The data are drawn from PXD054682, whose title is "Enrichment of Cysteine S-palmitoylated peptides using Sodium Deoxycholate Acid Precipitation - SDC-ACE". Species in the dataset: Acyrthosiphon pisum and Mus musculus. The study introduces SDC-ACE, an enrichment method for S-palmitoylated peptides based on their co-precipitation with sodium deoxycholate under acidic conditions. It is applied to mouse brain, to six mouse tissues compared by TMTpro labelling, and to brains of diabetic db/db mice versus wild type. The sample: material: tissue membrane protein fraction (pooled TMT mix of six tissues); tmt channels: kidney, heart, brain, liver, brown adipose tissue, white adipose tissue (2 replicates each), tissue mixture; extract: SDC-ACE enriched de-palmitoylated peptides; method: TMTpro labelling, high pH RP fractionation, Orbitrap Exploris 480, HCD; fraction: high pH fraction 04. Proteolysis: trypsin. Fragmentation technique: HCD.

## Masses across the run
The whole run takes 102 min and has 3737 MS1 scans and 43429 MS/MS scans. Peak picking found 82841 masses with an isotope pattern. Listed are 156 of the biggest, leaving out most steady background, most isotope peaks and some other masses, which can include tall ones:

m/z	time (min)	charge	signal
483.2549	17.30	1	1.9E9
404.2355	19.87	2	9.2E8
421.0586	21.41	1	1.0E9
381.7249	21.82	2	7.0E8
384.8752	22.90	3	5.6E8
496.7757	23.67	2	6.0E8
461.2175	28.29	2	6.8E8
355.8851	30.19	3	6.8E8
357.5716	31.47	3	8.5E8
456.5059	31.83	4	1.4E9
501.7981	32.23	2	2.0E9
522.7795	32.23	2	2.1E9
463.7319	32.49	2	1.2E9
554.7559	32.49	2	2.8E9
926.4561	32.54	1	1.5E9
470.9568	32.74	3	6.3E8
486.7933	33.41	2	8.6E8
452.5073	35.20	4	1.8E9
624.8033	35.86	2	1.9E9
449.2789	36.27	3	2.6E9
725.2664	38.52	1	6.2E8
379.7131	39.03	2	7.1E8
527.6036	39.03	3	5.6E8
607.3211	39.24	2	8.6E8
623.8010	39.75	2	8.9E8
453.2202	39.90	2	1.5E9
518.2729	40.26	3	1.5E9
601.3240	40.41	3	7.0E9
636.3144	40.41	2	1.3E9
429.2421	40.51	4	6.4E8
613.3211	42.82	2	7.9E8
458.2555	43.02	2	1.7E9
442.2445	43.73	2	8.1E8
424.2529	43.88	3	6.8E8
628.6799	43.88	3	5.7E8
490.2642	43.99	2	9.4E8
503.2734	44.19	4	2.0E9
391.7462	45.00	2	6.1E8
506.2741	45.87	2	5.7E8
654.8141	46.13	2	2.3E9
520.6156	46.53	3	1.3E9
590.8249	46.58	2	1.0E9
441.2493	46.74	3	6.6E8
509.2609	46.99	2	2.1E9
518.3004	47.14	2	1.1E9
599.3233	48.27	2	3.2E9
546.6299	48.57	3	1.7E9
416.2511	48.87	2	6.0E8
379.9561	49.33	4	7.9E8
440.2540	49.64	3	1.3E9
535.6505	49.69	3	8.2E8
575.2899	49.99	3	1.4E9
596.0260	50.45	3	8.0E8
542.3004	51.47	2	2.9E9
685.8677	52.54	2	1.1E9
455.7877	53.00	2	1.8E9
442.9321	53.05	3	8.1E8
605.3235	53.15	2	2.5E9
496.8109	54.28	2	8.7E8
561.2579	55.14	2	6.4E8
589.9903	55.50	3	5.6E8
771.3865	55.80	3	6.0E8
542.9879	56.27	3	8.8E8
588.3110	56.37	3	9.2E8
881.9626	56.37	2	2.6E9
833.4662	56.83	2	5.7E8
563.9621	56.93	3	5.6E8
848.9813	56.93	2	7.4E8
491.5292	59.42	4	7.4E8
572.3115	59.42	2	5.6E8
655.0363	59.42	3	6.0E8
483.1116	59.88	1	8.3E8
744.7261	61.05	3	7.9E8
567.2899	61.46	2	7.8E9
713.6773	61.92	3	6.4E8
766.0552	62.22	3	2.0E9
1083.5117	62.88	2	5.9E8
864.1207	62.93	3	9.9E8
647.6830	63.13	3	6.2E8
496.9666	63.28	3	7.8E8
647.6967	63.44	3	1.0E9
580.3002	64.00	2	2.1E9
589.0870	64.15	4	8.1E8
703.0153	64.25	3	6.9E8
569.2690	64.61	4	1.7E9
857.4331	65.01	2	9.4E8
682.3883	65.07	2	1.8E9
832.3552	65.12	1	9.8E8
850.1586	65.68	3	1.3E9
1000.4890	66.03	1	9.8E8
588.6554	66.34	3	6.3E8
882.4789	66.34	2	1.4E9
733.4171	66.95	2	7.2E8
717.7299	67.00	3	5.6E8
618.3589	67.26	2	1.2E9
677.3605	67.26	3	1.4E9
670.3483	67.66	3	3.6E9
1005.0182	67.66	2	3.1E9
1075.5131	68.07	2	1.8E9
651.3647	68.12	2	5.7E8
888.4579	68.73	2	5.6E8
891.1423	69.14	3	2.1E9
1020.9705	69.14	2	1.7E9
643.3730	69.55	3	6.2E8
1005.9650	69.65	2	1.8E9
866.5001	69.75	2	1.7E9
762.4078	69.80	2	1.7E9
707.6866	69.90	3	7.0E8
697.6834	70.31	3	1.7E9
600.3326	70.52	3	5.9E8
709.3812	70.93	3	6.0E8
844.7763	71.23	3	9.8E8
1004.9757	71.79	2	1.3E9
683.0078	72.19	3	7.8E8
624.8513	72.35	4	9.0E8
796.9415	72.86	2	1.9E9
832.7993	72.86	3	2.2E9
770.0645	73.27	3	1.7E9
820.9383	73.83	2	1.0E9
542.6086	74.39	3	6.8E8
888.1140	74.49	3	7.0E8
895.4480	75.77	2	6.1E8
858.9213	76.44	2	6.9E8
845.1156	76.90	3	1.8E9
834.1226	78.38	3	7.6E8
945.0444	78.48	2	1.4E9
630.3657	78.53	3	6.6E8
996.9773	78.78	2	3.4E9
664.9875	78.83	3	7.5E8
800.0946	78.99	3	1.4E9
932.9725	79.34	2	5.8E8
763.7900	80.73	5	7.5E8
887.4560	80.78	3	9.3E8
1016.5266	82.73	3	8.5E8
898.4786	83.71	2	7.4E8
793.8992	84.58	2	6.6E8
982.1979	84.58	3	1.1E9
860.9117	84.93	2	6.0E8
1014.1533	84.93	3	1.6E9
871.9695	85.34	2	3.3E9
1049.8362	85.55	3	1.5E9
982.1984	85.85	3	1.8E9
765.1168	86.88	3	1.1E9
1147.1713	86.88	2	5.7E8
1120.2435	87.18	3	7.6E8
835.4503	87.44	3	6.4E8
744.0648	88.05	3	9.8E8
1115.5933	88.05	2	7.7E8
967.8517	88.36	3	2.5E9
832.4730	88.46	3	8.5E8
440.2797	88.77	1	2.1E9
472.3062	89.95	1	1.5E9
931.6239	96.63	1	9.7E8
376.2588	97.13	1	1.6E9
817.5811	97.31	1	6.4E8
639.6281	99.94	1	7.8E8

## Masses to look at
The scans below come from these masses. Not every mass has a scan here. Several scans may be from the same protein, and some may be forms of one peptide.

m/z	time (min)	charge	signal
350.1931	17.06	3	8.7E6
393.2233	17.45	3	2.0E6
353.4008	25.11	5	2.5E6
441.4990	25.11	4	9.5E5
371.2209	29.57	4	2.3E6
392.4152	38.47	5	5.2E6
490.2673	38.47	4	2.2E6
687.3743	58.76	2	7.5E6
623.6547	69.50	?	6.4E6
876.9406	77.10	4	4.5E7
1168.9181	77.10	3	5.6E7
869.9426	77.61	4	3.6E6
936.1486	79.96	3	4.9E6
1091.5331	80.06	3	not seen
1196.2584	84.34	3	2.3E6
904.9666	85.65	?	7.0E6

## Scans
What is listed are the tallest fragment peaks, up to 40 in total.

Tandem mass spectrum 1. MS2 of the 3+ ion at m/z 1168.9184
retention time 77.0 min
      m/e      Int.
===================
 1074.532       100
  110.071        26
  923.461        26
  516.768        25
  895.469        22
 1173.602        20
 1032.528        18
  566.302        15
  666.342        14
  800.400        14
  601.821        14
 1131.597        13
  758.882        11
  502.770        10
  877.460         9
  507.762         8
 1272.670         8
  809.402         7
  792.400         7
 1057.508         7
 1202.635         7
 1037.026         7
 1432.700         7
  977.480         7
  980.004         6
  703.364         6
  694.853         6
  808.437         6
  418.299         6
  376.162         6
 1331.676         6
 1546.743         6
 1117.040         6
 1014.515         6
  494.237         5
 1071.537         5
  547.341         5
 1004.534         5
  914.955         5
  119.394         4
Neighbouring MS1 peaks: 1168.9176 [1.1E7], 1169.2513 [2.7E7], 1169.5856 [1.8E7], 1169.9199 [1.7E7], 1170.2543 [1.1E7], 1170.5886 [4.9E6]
Fragment ions:
ion	m/z
imm H	110.071
y2-NH3	376.162
b1	418.299
y3	494.237
b7-H2O²⁺	507.762
b7²⁺	516.768
b2	547.341
b8²⁺	566.302
b9²⁺	601.821
b10²⁺	666.342
b11²⁺	694.853
b12²⁺	758.882
y6	792.400
b13-H2O²⁺	800.400
b5	808.437
b13²⁺	809.402
b6-H2O	877.460
b6	895.469
b15-NH3²⁺	914.955
b15²⁺	923.461
y8	977.480
b16²⁺	980.004
a7	1004.534
b7-H2O	1014.515
b7	1032.528
b17²⁺	1037.026
y9-NH3	1057.508
y9	1074.532
b18²⁺	1117.040
b8	1131.597
y10	1173.602
b9	1202.635
y11	1272.670
b10	1331.676
y12	1432.700
y13	1546.743
Sequences that fit:
1) [TMTpro]-IESSSSHVAEGQTLDLNC[Carbamidomethyl]VVPGQAQVTW[Dioxidation]R | 85%
Source protein: Basement membrane-specific heparan sulfate proteoglycan core protein (Hspg2, E9PZ16)

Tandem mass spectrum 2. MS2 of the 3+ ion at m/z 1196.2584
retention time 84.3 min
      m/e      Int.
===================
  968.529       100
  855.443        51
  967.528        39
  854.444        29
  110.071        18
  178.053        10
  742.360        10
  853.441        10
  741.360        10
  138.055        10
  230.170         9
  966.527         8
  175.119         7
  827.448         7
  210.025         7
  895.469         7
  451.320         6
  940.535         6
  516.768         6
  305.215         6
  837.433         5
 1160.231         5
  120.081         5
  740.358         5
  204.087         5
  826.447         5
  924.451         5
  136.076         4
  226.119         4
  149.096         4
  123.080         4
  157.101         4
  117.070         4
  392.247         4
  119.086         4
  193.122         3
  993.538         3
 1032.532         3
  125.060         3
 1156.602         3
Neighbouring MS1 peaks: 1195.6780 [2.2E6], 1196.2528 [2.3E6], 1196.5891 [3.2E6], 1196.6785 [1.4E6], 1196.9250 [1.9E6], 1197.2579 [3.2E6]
Fragment ions:
ion	m/z
imm H	110.071
cleaved tag	305.215
b7²⁺	516.768
b6	895.469
b15²⁺	924.451
b7	1032.532
Sequences that fit:
1) [TMTpro]-IESSSSHVSEGQSLDLNC[Carbamidomethyl]LVSGQTHPQISW | 60%
Source protein: Basement membrane-specific heparan sulfate proteoglycan core protein (Hspg2, E9PZ16), if the peptide is right

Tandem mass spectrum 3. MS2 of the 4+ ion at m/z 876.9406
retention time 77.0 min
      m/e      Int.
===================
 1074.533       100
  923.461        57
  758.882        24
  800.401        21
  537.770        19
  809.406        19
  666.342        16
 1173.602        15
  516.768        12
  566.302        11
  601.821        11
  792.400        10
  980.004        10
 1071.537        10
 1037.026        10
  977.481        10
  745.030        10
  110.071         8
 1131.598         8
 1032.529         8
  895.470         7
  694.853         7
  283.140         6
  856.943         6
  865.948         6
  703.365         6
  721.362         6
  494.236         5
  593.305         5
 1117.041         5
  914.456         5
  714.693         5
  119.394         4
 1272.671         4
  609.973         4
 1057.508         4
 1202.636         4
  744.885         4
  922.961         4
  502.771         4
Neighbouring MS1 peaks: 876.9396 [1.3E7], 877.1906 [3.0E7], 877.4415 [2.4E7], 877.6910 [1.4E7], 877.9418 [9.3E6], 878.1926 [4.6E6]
Same neutral mass as scan 1, at another charge and at about the same time. Shared peaks include that scan's b17²⁺, b18²⁺, y3, y6, y8, y9, y10 and y11.
Fragment ions:
ion	m/z
imm H	110.071
PGQ internal	283.140
y3	494.236
b7²⁺	516.768
y9²⁺	537.770
b8²⁺	566.302
y4	593.305
b9²⁺	601.821
b10²⁺	666.342
b11²⁺	694.853
y5	721.362
b12²⁺	758.882
y6	792.400
b13-H2O²⁺	800.401
b13²⁺	809.406
b14-H2O²⁺	856.943
b14²⁺	865.948
b6	895.470
b15-H2O²⁺	914.456
b15²⁺	923.461
y8	977.481
b16²⁺	980.004
b7	1032.529
b17²⁺	1037.026
y9-NH3	1057.508
y9	1074.533
b18²⁺	1117.041
b8	1131.598
y10	1173.602
b9	1202.636
y11	1272.671
Sequences that fit:
1) [TMTpro]-IESSSSHVAEGQTLDLNC[Carbamidomethyl]VVPGQAQVTW[Dioxidation]R | 85%
Source protein: Basement membrane-specific heparan sulfate proteoglycan core protein (Hspg2, E9PZ16)

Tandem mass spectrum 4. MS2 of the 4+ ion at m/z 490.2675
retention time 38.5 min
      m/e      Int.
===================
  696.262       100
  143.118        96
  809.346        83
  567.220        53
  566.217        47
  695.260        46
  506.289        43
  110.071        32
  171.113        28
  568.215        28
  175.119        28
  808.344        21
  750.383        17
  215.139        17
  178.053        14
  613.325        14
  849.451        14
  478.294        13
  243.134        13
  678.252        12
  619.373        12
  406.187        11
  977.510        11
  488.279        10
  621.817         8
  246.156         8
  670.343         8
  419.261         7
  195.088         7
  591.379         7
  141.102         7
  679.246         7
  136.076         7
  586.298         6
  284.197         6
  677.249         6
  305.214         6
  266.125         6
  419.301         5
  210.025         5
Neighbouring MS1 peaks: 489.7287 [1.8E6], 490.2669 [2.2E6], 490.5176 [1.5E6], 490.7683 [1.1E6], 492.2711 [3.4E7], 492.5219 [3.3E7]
Fragment ions:
ion	m/z
imm H	110.071
y1	175.119
AGH internal	266.125
cleaved tag	305.214
b2	419.261
a3	478.294
b3-H2O	488.279
b3	506.289
y10²⁺	586.298
a4	591.379
y5	613.325
b4	619.373
y11²⁺	621.817
y12²⁺	670.343
y6	750.383
y7	849.451
y8	977.510
Sequences that fit:
1) [TMTpro]-GGSLPAGHQVHGHMLR | 99%
Source protein: Basement membrane-specific heparan sulfate proteoglycan core protein (Hspg2, E9PZ16)

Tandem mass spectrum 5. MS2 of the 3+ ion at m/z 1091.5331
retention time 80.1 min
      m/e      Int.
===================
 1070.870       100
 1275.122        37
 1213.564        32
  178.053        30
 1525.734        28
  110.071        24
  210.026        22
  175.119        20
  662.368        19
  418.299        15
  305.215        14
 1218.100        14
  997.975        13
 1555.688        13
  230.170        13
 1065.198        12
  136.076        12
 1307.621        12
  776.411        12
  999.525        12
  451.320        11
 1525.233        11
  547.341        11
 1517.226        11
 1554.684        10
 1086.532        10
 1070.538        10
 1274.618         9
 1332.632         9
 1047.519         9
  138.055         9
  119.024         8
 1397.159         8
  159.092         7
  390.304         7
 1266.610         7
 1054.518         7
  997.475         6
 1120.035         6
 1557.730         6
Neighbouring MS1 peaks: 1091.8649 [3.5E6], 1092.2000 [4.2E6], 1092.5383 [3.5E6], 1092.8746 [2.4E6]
Fragment ions:
ion	m/z
imm Y	136.076
y1	175.119
cleaved tag	305.215
a1	390.304
b1	418.299
b2	547.341
y18²⁺	997.475
y18²⁺ 13C	997.975
y11	1213.564
b19-NH3²⁺	1218.100
y14	1554.684
y14 13C	1555.688
Sequences that fit:
1) [TMTpro]-LENNM[Oxidation]LMLPSVRPEDAGTYVC[Carbamidomethyl]TATNR | 40%
2) [TMTpro]-LENNMLM[Oxidation]LPSVRPEDAGTYVC[Carbamidomethyl]TATNR | 20%
Positional isomers that this scan does not fully resolve.
Source protein: Basement membrane-specific heparan sulfate proteoglycan core protein (Hspg2, E9PZ16), if the peptide is right

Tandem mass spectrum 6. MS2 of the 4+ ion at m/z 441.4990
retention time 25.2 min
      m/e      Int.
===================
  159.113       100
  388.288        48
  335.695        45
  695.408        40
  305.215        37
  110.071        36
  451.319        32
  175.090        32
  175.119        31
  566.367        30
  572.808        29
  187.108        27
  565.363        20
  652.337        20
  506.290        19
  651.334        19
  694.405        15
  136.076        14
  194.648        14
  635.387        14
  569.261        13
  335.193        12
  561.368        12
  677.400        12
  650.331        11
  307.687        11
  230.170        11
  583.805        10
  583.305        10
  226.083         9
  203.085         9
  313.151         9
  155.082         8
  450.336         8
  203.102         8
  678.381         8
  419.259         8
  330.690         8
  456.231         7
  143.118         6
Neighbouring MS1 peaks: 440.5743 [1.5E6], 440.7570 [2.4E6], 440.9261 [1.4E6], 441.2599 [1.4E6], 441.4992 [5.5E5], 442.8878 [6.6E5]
Fragment ions:
ion	m/z
imm H	110.071
y1	175.119
cleaved tag	305.215
b2	419.259
y4	456.231
b3	506.290
y10²⁺	572.808
Sequences that fit:
1) [TMTpro]-GGSLPARHQVHGSR | 90%
Source protein: Basement membrane-specific heparan sulfate proteoglycan core protein (Hspg2, E9PZ16)

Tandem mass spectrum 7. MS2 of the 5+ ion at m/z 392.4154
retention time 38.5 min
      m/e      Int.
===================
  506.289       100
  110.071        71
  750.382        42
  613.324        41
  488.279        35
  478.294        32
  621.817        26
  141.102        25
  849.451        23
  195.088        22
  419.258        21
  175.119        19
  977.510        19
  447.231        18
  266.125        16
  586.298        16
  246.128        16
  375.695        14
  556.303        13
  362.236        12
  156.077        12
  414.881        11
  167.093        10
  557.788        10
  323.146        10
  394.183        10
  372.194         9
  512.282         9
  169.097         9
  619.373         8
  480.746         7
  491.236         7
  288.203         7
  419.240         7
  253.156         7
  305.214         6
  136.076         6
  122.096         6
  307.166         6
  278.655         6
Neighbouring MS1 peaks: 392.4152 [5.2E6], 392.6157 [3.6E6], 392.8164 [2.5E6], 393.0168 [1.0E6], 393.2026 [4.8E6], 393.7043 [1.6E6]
Same neutral mass as scan 4, in a different charge state and at about the same time. The peaks in common include scan 4's b4, y1, y5, y6, y7, y8, y10²⁺ and y11²⁺.
Fragment ions:
ion	m/z
imm H	110.071
PA-CO internal	141.102
GH-CO internal	167.093
PA internal	169.097
y1	175.119
GH internal	195.088
HQ internal	266.125
y4²⁺	278.655
y2	288.203
cleaved tag	305.214
y5²⁺	307.166
GHQ internal	323.146
b1	362.236
y9³⁺	372.194
y6²⁺	375.695
AGHQ internal	394.183
y11³⁺	414.881
y3	419.240
b2	419.258
y12³⁺	447.231
a3	478.294
y8-NH3²⁺	480.746
b3-H2O	488.279
PAGHQ internal	491.236
b3	506.289
y4	556.303
y9²⁺	557.788
y10²⁺	586.298
y5	613.324
b4	619.373
y11²⁺	621.817
y6	750.382
y7	849.451
y8	977.510
Sequences that fit:
1) [TMTpro]-GGSLPAGHQVHGHMLR | 99%
Source protein: Basement membrane-specific heparan sulfate proteoglycan core protein (Hspg2, E9PZ16)

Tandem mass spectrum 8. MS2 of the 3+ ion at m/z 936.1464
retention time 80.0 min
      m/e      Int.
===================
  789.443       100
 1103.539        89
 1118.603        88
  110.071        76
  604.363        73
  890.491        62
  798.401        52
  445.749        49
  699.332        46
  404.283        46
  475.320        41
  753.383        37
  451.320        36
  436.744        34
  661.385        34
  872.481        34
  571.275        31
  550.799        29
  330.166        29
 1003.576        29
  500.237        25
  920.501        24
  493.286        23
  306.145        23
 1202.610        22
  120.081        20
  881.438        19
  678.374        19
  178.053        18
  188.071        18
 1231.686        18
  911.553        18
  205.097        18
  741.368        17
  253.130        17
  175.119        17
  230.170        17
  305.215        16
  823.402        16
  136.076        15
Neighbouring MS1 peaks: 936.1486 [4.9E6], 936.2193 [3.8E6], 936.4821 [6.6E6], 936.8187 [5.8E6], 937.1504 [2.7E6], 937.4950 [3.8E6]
Fragment ions:
ion	m/z
imm H	110.071
y1	205.097
cleaved tag	305.215
y2	306.145
TLD internal	330.166
b1	404.283
b2	475.320
PGHAH internal	500.237
PGHAHA internal	571.275
b3	604.363
b4	661.385
y6	741.368
b5	789.443
b6-H2O	872.481
b6	890.491
b7	1003.576
y10	1103.539
b8	1118.603
y11	1202.610
b9	1231.686
Sequences that fit:
1) [TMTpro]-VAEGQTLDLNC[Carbamidomethyl]VVPGHAHAQVTW | 99%
Source protein: Basement membrane-specific heparan sulfate proteoglycan core protein (Hspg2, E9PZ16)

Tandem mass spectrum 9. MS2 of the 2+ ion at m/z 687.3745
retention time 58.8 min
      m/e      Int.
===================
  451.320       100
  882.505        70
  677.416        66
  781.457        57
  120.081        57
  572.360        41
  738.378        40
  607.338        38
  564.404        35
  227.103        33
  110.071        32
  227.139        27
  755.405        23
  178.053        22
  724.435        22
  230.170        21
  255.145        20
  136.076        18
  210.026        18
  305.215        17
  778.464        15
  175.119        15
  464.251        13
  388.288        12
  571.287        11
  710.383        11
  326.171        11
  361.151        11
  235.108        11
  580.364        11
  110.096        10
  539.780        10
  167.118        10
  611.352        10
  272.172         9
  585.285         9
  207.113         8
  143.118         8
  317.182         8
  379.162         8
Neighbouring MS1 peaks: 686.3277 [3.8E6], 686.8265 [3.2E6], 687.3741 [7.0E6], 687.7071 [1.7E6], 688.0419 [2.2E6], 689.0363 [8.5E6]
Fragment ions:
ion	m/z
imm F	120.081
a2	207.113
b2	235.108
cleaved tag	305.215
b4-H2O	361.151
b4	379.162
y1	451.320
y2	564.404
y3	724.435
y4	781.457
y5	882.505
Sequences that fit:
1) FSSGITGC[Carbamidomethyl]IK[TMTpro] | 99%
Source protein: Basement membrane-specific heparan sulfate proteoglycan core protein (Hspg2, E9PZ16)

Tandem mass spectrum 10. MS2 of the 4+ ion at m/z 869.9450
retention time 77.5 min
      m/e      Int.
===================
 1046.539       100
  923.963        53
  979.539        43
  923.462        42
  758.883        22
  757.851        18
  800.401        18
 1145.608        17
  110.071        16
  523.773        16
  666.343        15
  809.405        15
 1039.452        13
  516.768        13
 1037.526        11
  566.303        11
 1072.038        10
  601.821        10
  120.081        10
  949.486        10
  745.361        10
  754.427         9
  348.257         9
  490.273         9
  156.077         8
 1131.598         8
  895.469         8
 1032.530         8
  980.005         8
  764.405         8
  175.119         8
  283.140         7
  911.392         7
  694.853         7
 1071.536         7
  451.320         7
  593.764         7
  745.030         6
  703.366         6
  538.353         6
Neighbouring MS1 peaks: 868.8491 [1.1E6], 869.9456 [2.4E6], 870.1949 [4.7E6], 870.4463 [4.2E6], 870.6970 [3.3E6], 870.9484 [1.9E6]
Relative to scan 3, the neutral mass is about 27.98 Da lighter. Recurring here: scan 3's b8²⁺, b9²⁺, b10²⁺, b11²⁺, b12²⁺, b13²⁺, b15²⁺ and b16²⁺. Shifted by that mass, divided by the ion's charge: scan 3's y6 to 764.405, y8 to 949.486, y9 to 1046.539, y9²⁺ to 523.773, y10 to 1145.608.
Fragment ions:
ion	m/z
imm H	110.071
y1	175.119
PGQ internal	283.140
b7²⁺	516.768
y9²⁺	523.773
b8²⁺	566.303
b9²⁺	601.821
b10²⁺	666.343
b11²⁺	694.853
b12²⁺	758.883
y6	764.405
b13-H2O²⁺	800.401
b13²⁺	809.405
b6	895.469
b15²⁺	923.462
b15²⁺ 13C	923.963
y8	949.486
b16²⁺	980.005
b7	1032.530
y9	1046.539
b8	1131.598
y10	1145.608
Sequences that fit:
1) [TMTpro]-IESSSSHVAEGQTLDLNC[Carbamidomethyl]VVPGQAQVTW[Trp->Kynurenin]R | 80%
Source protein: Basement membrane-specific heparan sulfate proteoglycan core protein (Hspg2, E9PZ16), if the peptide is right

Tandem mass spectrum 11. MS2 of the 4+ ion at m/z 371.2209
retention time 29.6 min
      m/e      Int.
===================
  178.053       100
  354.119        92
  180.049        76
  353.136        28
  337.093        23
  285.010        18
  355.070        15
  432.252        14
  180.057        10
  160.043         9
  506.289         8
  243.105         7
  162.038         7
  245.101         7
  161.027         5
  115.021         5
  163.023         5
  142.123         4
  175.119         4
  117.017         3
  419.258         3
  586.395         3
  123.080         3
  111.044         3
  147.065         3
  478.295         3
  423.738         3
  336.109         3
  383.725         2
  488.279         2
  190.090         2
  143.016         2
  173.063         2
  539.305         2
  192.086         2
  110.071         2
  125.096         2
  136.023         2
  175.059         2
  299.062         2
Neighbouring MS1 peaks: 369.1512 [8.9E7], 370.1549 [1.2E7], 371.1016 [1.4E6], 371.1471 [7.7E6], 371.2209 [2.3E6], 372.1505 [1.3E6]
Fragment ions:
ion	m/z
imm H	110.071
y1	175.119
y6²⁺	383.725
b2	419.258
y7-NH3²⁺	423.738
y7²⁺	432.252
a3	478.295
b3-H2O	488.279
b3	506.289
y4	539.305
Sequences that fit:
1) [TMTpro]-GGSLPARHQVR | 90%
Source protein: Basement membrane-specific heparan sulfate proteoglycan core protein (Hspg2, E9PZ16)

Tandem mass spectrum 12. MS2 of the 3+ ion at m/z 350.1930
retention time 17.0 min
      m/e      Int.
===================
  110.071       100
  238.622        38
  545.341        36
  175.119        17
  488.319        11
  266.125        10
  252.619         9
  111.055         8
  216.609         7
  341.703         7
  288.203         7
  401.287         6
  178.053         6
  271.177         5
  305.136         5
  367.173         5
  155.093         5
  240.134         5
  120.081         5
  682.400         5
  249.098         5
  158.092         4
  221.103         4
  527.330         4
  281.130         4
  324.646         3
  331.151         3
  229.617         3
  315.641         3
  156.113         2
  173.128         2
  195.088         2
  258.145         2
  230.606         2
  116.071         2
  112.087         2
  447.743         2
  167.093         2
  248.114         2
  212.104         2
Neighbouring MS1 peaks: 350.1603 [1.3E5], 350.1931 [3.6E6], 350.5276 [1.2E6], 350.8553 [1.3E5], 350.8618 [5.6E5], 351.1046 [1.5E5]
Fragment ions:
ion	m/z
imm H	110.071
imm R-NH3	112.087
y1-NH3	158.092
HG-CO internal	167.093
y1	175.119
HG internal	195.088
GSL-H2O internal	240.134
b2-H2O	248.114
b2-NH3	249.098
b4²⁺	252.619
GSL internal	258.145
b2	266.125
y2-NH3	271.177
b5²⁺	281.130
y2	288.203
b6-H2O²⁺	315.641
b6²⁺	324.646
y6²⁺	341.703
b3	367.173
y3	401.287
y8-NH3²⁺	447.743
y4	488.319
y5-H2O	527.330
y5	545.341
y6	682.400
Sequences that fit:
1) HQTHGSLLR | 99%
Source protein: Basement membrane-specific heparan sulfate proteoglycan core protein (Hspg2, E9PZ16)

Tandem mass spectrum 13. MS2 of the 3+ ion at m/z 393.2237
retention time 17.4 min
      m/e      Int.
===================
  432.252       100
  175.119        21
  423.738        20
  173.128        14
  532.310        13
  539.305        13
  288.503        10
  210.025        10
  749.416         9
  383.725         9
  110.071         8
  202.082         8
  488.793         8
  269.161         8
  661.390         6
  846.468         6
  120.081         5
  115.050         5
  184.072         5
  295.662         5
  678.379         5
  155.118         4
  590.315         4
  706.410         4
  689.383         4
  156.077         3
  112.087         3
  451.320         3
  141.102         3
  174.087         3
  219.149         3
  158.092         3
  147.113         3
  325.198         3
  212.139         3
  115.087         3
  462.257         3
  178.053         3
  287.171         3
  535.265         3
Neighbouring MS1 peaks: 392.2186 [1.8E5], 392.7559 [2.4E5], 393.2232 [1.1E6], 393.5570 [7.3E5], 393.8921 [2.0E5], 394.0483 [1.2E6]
Against scan 11, this peptide measures about 304.21 Da lighter. Shared peaks include scan 11's y1, y4, y6²⁺ and y7²⁺. Shifted by that mass: scan 11's b2 to 115.050, b3 to 202.082.
Fragment ions:
ion	m/z
imm H	110.071
imm R-NH3	112.087
b2	115.050
y1-NH3	158.092
a3	174.087
y1	175.119
b3-H2O	184.072
b3	202.082
PAR internal	325.198
y6²⁺	383.725
y7-NH3²⁺	423.738
y7²⁺	432.252
PARH internal	462.257
y8²⁺	488.793
y9²⁺	532.310
y4	539.305
PARHQ internal	590.315
y5-NH3	678.379
PARHQV internal	689.383
y6-NH3	749.416
y7-NH3	846.468
Sequences that fit:
1) GGSLPARHQVR | 99%
Source protein: Basement membrane-specific heparan sulfate proteoglycan core protein (Hspg2, E9PZ16)

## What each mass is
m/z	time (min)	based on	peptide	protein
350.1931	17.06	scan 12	HQTHGSLLR	Hspg2
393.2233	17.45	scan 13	GGSLPARHQVR	Hspg2
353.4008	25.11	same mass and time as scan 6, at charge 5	[TMTpro]-GGSLPARHQVHGSR	Hspg2
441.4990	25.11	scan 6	[TMTpro]-GGSLPARHQVHGSR	Hspg2
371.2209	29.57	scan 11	[TMTpro]-GGSLPARHQVR	Hspg2
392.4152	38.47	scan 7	[TMTpro]-GGSLPAGHQVHGHMLR	Hspg2
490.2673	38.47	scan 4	[TMTpro]-GGSLPAGHQVHGHMLR	Hspg2
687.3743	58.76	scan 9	FSSGITGC[Carbamidomethyl]IK[TMTpro]	Hspg2
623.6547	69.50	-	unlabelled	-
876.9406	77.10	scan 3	[TMTpro]-IESSSSHVAEGQTLDLNC[Carbamidomethyl]VVPGQAQVTW[Dioxidation]R	Hspg2
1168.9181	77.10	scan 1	[TMTpro]-IESSSSHVAEGQTLDLNC[Carbamidomethyl]VVPGQAQVTW[Dioxidation]R	Hspg2
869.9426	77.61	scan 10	[TMTpro]-IESSSSHVAEGQTLDLNC[Carbamidomethyl]VVPGQAQVTW[Trp->Kynurenin]R (uncertain)	Hspg2, if the peptide is right
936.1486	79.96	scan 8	[TMTpro]-VAEGQTLDLNC[Carbamidomethyl]VVPGHAHAQVTW	Hspg2
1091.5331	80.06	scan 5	[TMTpro]-LENNM[Oxidation]LMLPSVRPEDAGTYVC[Carbamidomethyl]TATNR (only a guess)	Hspg2, if the peptide is right
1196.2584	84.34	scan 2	[TMTpro]-IESSSSHVSEGQSLDLNC[Carbamidomethyl]LVSGQTHPQISW (uncertain)	Hspg2, if the peptide is right
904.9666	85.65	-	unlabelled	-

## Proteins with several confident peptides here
- Scans 1, 3, 4, 6, 7, 8, 9, 11, 12 and 13: 7 peptides of Basement membrane-specific heparan sulfate proteoglycan core protein (Hspg2, E9PZ16). These scans cover residues 2155-2183, 2193-2201, 2282-2292, 2472-2485, 2736-2758, 2861-2876 and 4340-4349 of its 4383 residues. Scans 2, 5 and 10 may belong here too.